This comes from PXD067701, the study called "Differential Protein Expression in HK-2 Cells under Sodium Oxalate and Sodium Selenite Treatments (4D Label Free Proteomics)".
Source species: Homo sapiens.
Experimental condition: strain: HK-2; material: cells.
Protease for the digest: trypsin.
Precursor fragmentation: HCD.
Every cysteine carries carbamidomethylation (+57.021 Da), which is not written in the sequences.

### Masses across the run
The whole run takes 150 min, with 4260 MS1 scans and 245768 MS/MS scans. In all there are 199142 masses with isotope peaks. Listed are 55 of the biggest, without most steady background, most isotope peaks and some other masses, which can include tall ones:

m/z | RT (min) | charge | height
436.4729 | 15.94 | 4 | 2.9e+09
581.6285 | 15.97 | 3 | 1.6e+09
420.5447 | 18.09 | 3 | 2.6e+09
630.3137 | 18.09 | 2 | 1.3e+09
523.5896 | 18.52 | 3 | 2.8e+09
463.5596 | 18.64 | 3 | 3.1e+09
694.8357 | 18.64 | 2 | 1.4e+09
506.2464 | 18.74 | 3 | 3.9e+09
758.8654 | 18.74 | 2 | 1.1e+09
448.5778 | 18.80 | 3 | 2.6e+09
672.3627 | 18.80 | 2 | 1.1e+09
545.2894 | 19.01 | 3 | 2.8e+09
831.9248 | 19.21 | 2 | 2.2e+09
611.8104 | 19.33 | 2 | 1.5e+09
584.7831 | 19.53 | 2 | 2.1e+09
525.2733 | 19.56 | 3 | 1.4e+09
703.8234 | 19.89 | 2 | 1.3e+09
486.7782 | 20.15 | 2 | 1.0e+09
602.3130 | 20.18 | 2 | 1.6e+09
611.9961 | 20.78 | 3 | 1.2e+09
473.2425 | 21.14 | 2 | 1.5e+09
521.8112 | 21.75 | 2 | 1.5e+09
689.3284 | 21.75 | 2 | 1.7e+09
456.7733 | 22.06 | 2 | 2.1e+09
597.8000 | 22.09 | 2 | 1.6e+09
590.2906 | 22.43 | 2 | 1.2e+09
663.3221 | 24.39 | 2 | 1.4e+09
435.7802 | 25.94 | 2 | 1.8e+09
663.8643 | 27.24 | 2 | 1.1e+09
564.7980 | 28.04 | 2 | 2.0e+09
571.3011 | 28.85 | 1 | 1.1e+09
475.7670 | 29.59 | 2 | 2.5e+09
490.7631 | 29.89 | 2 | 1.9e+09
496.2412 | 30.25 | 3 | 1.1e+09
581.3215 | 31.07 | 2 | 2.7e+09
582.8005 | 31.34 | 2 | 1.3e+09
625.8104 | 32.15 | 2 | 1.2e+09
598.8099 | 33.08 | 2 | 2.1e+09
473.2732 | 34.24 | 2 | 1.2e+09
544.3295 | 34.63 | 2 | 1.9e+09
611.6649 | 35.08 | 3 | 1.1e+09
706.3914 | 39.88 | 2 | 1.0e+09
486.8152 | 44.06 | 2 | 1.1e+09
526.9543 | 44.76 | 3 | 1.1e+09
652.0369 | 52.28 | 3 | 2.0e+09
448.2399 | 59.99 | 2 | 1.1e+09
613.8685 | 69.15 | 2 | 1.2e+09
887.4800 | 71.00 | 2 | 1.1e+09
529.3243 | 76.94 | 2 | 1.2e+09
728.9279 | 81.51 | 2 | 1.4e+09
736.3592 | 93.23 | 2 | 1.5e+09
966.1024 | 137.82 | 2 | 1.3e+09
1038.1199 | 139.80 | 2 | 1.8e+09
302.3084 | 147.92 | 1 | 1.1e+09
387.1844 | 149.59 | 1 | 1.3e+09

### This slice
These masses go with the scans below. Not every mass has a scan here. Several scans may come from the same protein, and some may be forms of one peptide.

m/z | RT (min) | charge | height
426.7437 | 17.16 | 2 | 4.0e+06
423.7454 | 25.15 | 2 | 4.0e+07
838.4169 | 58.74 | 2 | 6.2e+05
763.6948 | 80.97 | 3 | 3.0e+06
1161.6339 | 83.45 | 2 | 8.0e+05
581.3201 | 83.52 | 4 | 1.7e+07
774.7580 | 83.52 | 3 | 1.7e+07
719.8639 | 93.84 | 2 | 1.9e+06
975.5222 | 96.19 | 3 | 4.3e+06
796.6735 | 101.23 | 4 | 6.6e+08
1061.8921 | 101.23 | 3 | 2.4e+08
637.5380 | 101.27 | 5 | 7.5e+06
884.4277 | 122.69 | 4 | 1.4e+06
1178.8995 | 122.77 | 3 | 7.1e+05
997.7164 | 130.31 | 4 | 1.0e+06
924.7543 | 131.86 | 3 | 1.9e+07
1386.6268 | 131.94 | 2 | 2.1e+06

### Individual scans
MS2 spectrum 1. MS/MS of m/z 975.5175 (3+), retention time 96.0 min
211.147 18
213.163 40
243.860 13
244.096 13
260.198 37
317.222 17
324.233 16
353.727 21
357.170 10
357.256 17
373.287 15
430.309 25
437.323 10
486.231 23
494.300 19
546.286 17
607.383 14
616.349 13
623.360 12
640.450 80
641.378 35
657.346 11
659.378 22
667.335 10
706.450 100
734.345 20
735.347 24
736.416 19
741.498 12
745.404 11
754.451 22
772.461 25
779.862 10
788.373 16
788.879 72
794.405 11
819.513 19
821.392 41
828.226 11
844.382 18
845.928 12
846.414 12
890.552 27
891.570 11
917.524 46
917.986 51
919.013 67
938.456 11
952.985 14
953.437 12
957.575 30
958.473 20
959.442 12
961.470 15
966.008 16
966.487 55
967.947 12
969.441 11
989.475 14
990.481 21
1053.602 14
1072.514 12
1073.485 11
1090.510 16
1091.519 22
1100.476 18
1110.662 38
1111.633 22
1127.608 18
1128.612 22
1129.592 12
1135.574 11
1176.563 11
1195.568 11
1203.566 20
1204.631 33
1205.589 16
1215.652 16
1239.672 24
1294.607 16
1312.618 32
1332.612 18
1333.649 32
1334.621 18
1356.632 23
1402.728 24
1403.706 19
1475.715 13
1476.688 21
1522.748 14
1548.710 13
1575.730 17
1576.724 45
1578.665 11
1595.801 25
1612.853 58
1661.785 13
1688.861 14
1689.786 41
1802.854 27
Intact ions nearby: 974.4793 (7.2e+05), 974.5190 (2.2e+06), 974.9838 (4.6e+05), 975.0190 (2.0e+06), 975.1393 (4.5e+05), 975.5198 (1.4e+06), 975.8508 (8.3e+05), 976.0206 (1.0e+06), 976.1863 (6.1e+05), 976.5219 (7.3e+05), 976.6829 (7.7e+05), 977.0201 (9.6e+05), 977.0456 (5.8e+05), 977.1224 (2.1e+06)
Suggested sequence: IVMDSGDGVTHTVPIYEGYALPHAILR, probability 80%
From: Actin, cytoplasmic 1 (ACTB, P60709) (or a close relative), if the peptide is right
Peak identities:
y6 706.450
y14 1612.853
b2 213.163
y10 1110.662
b13 1312.618
y8 890.552
y11 1239.672
y12 1402.728
y6^2 353.727
y7 819.513
b13-H2O 1294.607
y9 1053.602
b15 1522.748

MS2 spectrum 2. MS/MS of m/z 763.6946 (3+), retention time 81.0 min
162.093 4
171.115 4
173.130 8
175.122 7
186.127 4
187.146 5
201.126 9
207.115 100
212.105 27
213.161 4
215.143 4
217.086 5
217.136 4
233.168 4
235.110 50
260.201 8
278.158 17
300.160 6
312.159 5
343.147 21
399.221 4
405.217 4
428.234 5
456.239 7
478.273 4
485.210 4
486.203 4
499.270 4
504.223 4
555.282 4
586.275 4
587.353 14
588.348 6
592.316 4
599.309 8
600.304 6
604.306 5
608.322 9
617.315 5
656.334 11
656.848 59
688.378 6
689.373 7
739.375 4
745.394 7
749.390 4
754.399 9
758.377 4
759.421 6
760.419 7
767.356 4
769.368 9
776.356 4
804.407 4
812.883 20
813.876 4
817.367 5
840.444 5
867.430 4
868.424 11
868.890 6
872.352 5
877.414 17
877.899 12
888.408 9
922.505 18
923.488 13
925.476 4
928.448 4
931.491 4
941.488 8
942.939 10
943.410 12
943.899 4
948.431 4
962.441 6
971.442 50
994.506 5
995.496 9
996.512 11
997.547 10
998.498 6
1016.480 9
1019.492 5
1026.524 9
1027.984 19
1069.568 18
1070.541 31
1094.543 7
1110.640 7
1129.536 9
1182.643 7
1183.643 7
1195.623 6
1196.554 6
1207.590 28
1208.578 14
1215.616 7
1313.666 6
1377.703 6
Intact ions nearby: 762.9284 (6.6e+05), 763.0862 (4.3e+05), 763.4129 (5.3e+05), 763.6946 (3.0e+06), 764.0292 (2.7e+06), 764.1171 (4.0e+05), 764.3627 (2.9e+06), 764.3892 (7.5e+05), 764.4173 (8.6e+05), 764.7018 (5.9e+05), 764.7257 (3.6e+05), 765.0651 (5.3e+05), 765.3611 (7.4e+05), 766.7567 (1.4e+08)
Suggested sequence: SFLGMESCGIHETTFNSIMK, probability 99%
From: Actin, cytoplasmic 1 (ACTB, P60709) (or a close relative)
Peak identities:
a2 207.115
b2 235.110
y17^2 971.442
y9 1070.541
y10 1207.590
y14^2 812.883
y18^2 1027.984
y2 278.158
y15^2 877.414
y8-H2O 923.488
y16^2 942.939
y13^2 769.368
y8 941.488
y12 1377.703
y17-H2O^2 962.441
y15-NH3^2 868.890
y10^2 604.306
y7 840.444
y4 478.273
y5 592.316
y6 739.375
b4 405.217

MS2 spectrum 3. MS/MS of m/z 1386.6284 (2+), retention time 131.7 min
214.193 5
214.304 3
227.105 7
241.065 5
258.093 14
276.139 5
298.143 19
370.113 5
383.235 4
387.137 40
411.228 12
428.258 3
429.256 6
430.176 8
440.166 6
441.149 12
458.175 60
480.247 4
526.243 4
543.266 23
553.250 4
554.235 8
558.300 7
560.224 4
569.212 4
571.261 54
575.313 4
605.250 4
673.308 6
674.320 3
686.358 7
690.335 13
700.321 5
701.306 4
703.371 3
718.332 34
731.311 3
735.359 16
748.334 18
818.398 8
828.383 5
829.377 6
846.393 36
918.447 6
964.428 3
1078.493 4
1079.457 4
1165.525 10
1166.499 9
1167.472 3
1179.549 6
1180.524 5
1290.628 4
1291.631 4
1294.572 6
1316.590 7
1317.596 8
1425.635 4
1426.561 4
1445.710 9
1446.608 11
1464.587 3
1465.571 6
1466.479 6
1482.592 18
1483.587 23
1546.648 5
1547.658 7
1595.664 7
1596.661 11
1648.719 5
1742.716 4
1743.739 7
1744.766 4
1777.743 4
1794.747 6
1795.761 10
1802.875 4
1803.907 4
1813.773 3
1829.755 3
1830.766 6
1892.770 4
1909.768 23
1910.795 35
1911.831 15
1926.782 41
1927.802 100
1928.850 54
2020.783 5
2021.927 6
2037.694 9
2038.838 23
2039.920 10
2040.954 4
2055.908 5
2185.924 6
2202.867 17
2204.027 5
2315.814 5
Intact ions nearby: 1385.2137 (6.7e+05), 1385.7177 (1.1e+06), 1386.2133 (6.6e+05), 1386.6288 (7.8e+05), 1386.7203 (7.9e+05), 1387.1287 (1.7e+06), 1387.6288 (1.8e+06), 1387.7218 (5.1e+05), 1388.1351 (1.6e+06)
Suggested sequence: CPEALFQPSFLGMESCGIHETTFN, probability 99%
From: Actin, cytoplasmic 1 (ACTB, P60709) (or a close relative)
Peak identities:
b4 458.175
b5 571.261
b3 387.137
b7 846.393
b6 718.332
a5 543.266
int(PEA) 298.143
y6 748.334
b17 1911.831
b2 258.093
a6 690.335
int(PEAL) 411.228
a7 818.398
int(PEALFQ) 686.358
int(PEALF) 558.300
y8 918.447
y13-NH3 1465.571
b4-H2O 440.166
b7-H2O 828.383
b6-H2O 700.321
b11 M+1 1291.631
b5-H2O 553.250
b11 1290.628
y6-NH3 731.311

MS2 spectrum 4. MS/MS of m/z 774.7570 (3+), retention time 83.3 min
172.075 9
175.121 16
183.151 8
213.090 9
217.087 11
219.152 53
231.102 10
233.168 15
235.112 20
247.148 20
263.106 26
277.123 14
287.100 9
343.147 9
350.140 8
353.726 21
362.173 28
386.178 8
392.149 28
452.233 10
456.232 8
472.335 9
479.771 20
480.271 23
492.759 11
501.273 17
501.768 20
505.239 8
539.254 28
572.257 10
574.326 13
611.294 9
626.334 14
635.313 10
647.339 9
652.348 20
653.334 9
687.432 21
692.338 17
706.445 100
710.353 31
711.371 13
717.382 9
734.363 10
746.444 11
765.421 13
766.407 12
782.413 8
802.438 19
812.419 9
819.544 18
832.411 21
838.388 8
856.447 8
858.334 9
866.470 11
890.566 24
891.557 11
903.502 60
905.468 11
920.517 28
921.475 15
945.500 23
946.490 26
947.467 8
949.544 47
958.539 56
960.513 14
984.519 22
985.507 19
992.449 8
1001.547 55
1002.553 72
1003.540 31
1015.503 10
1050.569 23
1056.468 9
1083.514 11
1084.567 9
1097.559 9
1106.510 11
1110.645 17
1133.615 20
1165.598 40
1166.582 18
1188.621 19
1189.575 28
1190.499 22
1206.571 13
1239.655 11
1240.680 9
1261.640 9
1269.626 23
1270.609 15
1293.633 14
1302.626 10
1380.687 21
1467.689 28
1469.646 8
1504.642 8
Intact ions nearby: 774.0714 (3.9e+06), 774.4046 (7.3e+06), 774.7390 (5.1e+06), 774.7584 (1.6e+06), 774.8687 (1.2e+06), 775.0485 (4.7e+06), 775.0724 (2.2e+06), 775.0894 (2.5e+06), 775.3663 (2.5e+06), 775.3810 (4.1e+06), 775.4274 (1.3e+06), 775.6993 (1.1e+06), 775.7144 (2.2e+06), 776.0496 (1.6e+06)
Suggested sequence: DGVTHTVPIYEGYALPHAILR, probability 85%
From: Actin, cytoplasmic 1 (ACTB, P60709) (or a close relative)
Peak identities:
y6 706.445
b7 710.353
y8 890.566
b12 1269.626
y6^2 353.726
b7-H2O 692.338
y10 1110.645
y1 175.121
b12^2 635.313
y4 472.335
b6 611.294

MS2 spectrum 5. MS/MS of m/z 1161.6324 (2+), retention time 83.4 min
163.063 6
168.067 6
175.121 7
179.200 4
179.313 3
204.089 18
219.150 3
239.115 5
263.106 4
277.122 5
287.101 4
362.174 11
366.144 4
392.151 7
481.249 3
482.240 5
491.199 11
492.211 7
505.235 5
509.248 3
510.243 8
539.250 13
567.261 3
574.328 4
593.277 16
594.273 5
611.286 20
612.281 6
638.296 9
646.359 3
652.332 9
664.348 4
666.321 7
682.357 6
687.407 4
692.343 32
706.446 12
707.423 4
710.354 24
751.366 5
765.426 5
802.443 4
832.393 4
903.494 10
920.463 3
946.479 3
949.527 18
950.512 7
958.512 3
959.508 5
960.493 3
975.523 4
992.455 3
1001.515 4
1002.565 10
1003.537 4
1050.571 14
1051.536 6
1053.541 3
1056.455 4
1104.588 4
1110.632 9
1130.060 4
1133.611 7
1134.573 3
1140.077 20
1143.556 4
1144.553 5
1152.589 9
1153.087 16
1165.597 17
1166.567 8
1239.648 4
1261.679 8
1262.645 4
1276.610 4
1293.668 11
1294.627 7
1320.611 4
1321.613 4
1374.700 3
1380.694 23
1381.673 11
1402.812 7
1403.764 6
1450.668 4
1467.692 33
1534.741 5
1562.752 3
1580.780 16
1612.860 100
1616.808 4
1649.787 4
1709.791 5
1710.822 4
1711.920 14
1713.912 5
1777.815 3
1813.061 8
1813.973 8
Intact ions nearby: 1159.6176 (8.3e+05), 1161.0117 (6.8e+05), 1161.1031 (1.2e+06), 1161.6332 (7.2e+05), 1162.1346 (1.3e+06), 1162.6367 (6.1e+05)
Same neutral mass and time as scan 4, whose b6, b7, y6 and y10 recur. So it is probably the same peptide, although on its own this scan gives no match.
Suggested sequence: no confident match

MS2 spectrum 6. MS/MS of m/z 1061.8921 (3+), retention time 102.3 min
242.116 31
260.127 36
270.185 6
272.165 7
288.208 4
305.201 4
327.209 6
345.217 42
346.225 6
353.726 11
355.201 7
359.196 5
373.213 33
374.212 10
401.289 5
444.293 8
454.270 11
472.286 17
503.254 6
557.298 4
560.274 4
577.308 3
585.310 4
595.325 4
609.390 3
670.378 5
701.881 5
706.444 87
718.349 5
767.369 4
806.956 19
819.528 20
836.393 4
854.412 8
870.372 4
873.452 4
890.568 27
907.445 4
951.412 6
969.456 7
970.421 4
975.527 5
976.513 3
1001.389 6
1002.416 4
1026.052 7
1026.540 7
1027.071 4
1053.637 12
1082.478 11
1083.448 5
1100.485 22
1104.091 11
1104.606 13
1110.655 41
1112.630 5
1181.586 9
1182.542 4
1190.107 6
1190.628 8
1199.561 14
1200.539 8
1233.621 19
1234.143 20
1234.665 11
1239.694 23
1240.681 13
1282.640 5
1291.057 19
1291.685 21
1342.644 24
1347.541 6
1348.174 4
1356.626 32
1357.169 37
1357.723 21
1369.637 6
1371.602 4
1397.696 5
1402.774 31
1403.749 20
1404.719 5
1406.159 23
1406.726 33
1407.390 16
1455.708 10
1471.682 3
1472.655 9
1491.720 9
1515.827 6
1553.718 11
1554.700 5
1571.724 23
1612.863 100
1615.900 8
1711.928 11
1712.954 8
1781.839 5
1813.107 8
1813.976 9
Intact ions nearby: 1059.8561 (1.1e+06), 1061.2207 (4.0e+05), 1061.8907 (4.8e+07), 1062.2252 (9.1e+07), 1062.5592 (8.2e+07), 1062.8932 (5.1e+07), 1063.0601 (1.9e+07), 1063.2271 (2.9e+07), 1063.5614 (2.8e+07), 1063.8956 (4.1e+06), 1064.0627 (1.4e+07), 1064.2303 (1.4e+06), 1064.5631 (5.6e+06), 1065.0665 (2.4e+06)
Against scan 4, the neutral mass is about 861.41 Da heavier. Recurring here: scan 4's y6, y6^2, y8 and y10. Moved by the same mass: that scan's b7 to 1571.724 (b16 here).
Suggested sequence: TTGIVMDSGDGVTHTVPIYEGYALPHAILR, probability 99%
From: Actin, cytoplasmic 1 (ACTB, P60709) (or a close relative)
Peak identities:
y14 1612.863
y6 706.444
y6-NH3^2 345.217
y10 1110.655
b3 260.127
b4 373.213
b26^2 1356.626
b3-H2O 242.116
y12 1402.774
y8 890.568
b16 1571.724
y11 1239.694
y7 819.528
y23^2 1233.621
y14^2 806.956
b5 472.286
y9 1053.637
y6^2 353.726
y20^2 1104.091
y15 1711.928
b16-H2O 1553.718
b5-H2O 454.270
int(PIY) 374.212
b15 1472.655
b4-H2O 355.201
y18^2 1026.052
int(GIV) 270.185
int(PIYE) 503.254
y22^2 1190.107
y13 1515.827
y12^2 701.881
y26-NH3^2 1397.696
y17^2 975.527
y24-NH3^2 1282.640
b7 718.349
b18 1781.839
y3 401.289
y25-NH3^2 1348.174
y5^2 305.201
b14 1371.602
int(PIYEG) 560.274
y2 288.208
b6-H2O 585.310
y5 609.390

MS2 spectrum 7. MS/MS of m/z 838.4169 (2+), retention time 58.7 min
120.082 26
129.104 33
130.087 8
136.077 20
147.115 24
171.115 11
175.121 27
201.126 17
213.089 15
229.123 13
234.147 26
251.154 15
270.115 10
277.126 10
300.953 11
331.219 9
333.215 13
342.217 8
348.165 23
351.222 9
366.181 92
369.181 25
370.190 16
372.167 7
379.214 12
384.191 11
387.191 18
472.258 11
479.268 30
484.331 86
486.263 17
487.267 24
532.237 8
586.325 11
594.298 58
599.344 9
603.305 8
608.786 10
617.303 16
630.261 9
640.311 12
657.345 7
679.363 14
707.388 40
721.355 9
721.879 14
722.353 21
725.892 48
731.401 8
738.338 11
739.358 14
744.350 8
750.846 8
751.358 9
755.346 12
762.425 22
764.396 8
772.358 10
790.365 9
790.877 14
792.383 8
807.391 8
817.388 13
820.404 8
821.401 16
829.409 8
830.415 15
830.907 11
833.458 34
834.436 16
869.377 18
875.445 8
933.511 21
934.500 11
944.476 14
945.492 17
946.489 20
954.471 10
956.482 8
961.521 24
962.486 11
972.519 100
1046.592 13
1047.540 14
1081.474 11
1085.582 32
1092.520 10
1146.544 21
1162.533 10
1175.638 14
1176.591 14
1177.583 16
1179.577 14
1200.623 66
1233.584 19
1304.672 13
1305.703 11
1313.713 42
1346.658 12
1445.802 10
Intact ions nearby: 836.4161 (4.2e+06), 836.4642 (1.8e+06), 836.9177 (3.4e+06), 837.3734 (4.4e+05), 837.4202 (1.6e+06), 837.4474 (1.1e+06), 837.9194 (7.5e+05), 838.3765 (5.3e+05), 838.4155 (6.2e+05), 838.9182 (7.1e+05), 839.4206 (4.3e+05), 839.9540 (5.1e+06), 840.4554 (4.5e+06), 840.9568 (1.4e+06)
Suggested sequence: unidentified

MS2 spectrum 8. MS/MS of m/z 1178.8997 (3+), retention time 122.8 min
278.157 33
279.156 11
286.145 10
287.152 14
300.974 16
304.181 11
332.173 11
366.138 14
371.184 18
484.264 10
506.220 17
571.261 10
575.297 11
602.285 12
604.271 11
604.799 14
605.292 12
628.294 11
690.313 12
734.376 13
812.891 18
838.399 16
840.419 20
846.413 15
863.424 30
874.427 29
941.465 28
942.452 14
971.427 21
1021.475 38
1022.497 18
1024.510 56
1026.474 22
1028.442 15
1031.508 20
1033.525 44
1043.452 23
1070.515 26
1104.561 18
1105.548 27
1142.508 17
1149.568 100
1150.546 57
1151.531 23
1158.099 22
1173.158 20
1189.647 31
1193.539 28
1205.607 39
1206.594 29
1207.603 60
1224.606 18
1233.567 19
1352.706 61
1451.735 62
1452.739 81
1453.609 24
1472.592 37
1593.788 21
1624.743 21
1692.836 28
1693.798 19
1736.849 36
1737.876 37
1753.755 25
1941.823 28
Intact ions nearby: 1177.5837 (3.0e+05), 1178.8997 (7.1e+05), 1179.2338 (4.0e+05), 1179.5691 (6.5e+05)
Against scan 2, the neutral mass is about 1245.62 Da heavier. Shared peaks include that scan's y2, y14^2 and y17^2.
Suggested sequence: FRCPEALFQPSFLGMESCGIHETTFNSIMK, probability 90%
From: Actin, cytoplasmic 1 (ACTB, P60709) (or a close relative)
Peak identities:
b9 1149.568
b8 1021.475
y2 278.157
b7 874.427
y8 941.465
y21^2 1193.539
y17 1941.823
y9 1070.515
y15 1753.755
b13 1593.788
y14 1624.743
y17^2 971.427
y7 840.419
y14^2 812.891
b2-NH3 287.152
b5 690.313
y5-NH3 575.297
b2 304.181

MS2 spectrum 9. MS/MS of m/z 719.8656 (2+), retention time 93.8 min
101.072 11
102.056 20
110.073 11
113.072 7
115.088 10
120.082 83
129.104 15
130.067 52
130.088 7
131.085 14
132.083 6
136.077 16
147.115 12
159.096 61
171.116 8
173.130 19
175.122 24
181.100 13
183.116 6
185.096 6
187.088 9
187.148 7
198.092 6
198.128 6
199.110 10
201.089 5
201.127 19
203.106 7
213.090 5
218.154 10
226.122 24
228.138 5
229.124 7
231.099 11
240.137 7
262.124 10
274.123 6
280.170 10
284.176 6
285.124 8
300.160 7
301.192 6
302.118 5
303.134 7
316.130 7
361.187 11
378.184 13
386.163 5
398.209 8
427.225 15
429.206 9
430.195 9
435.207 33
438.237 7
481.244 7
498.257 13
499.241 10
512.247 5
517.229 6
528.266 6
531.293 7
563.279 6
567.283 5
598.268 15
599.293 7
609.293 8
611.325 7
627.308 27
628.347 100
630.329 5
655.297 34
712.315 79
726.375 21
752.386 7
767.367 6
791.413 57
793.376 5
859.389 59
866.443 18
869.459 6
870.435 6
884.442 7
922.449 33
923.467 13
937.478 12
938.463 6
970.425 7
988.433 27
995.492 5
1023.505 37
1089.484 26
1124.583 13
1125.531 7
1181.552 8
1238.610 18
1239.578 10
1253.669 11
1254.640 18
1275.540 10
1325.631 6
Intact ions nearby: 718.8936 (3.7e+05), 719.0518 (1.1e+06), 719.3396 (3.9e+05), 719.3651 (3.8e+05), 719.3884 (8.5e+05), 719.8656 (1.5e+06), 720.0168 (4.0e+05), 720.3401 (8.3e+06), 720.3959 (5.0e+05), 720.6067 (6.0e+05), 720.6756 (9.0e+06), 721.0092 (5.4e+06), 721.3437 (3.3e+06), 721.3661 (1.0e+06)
Suggested sequence: LSGGTTMYPGIADR, probability 99%
From: Actin, cytoplasmic 1 (ACTB, P60709) (or a close relative)
Peak identities:
y6 628.347
y7 791.413
y9 1023.505
y8 922.449
y1 175.122
a2 173.130
b2 201.127
y12 1238.610
immonium Y 136.077
y3 361.187
b5-H2O 398.209
b3-H2O 240.137
int(SGGT) 303.134
int(IAD) 300.160
y5 531.293
y6-NH3 611.325
y13 1325.631
b2-H2O 183.116
y9^2 512.247

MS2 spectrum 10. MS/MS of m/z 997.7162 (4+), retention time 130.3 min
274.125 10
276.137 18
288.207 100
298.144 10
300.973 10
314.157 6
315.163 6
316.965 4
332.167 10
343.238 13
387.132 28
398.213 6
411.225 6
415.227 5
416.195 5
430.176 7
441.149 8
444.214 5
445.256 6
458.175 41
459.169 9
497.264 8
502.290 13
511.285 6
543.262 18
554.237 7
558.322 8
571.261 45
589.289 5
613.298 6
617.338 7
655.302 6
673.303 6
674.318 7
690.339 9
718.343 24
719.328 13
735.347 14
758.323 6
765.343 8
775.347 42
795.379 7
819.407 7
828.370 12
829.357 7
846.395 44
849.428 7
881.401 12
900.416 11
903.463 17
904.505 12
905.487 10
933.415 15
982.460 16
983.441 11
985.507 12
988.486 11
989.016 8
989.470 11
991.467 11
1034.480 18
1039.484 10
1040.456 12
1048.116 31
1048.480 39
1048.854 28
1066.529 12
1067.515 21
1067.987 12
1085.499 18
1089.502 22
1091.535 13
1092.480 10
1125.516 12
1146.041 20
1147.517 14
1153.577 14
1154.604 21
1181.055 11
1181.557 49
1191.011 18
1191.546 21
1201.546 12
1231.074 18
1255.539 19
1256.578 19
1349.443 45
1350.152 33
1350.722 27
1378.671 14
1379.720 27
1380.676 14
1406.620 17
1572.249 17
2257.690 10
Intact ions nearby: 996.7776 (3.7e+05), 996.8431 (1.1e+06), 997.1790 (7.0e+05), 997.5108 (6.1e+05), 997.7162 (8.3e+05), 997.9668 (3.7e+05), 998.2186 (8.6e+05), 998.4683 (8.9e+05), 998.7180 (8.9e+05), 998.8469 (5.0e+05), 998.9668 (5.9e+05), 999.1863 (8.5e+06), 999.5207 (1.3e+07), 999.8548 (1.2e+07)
Suggested sequence: unidentified

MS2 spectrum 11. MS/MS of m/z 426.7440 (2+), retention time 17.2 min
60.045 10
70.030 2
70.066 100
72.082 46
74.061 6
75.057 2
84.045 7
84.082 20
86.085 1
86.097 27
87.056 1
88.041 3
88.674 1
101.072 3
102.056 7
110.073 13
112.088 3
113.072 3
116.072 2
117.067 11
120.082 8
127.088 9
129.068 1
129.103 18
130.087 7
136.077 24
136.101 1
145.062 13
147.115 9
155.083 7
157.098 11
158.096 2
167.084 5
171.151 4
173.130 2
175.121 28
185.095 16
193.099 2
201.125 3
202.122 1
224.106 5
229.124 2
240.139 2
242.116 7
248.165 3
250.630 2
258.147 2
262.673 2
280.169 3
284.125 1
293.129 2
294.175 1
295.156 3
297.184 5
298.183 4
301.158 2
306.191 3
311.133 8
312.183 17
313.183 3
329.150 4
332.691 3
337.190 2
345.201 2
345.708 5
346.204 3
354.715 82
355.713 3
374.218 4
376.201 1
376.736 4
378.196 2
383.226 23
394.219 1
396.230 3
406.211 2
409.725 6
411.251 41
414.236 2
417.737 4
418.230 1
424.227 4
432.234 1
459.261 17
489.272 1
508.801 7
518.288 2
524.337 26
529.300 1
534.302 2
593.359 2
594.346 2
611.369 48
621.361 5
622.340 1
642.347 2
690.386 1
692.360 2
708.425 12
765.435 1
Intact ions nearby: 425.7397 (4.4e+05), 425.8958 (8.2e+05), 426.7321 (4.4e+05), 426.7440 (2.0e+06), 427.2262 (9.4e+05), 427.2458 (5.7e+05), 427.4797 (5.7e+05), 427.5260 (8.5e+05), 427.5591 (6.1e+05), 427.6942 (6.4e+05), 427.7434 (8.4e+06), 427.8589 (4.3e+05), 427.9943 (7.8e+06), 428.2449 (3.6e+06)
Suggested sequence: SGPSIVHR, probability 99%
From: Actin, cytoplasmic 1 (ACTB, P60709) (or a close relative)
Peak identities:
immonium P 70.066
y6^2 354.715
y5 611.369
immonium V 72.082
y3 411.251
y1 175.121
immonium L/I 86.097
y4 524.337
y7^2 383.226
y2 312.183
int(PS) 185.095
immonium H 110.073
b2 145.062
y6 708.425
a2 117.067
int(PS-CO) 157.098
a1 60.045
int(GP-CO) 127.088
b3 242.116
int(GP) 155.083
int(PS-H2O) 167.084
y5-H2O^2 297.184
y6-H2O^2 345.708
b3-H2O 224.106
y7-H2O^2 374.218
b5-H2O 424.227
prec-H2O^2 417.737
b4 329.150
y5^2 306.191
int(SI) 201.125
immonium R-NH3 112.088
y2-NH3 295.156
y6-NH3^2 346.204
y5-H2O 593.359
y5-NH3 594.346
int(SI-CO) 173.130
y4^2 262.673
y1-NH3 158.096
prec-NH3^2 418.230

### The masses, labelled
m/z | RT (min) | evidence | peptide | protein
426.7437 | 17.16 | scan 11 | SGPSIVHR | ACTB (or a close relative)
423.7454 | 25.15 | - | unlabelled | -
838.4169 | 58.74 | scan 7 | unlabelled | -
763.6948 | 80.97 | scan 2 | SFLGMESCGIHETTFNSIMK | ACTB (or a close relative)
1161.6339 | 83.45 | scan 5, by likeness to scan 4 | DGVTHTVPIYEGYALPHAILR | ACTB (or a close relative)
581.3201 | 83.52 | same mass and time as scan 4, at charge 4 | DGVTHTVPIYEGYALPHAILR | ACTB (or a close relative)
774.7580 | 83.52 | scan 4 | DGVTHTVPIYEGYALPHAILR | ACTB (or a close relative)
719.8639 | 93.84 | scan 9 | LSGGTTMYPGIADR | ACTB (or a close relative)
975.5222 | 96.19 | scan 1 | IVMDSGDGVTHTVPIYEGYALPHAILR (uncertain) | ACTB (or a close relative), if the peptide is right
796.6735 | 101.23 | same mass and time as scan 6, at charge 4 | TTGIVMDSGDGVTHTVPIYEGYALPHAILR | ACTB (or a close relative)
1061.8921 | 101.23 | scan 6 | TTGIVMDSGDGVTHTVPIYEGYALPHAILR | ACTB (or a close relative)
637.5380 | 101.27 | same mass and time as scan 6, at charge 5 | TTGIVMDSGDGVTHTVPIYEGYALPHAILR | ACTB (or a close relative)
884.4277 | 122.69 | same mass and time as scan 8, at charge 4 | FRCPEALFQPSFLGMESCGIHETTFNSIMK | ACTB (or a close relative)
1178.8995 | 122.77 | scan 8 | FRCPEALFQPSFLGMESCGIHETTFNSIMK | ACTB (or a close relative)
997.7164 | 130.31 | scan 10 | unlabelled | -
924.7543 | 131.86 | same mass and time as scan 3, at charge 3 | CPEALFQPSFLGMESCGIHETTFN | ACTB (or a close relative)
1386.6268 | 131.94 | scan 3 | CPEALFQPSFLGMESCGIHETTFN | ACTB (or a close relative)

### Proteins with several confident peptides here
- Scans 2, 3, 4, 6, 8, 9 and 11: 7 peptides of Actin, cytoplasmic 1 (ACTB, P60709). These scans cover residues 148-177, 255-284, 299-312 and 365-372 of its 375 residues. Each could also come from a close relative. Scan 1 may belong here too.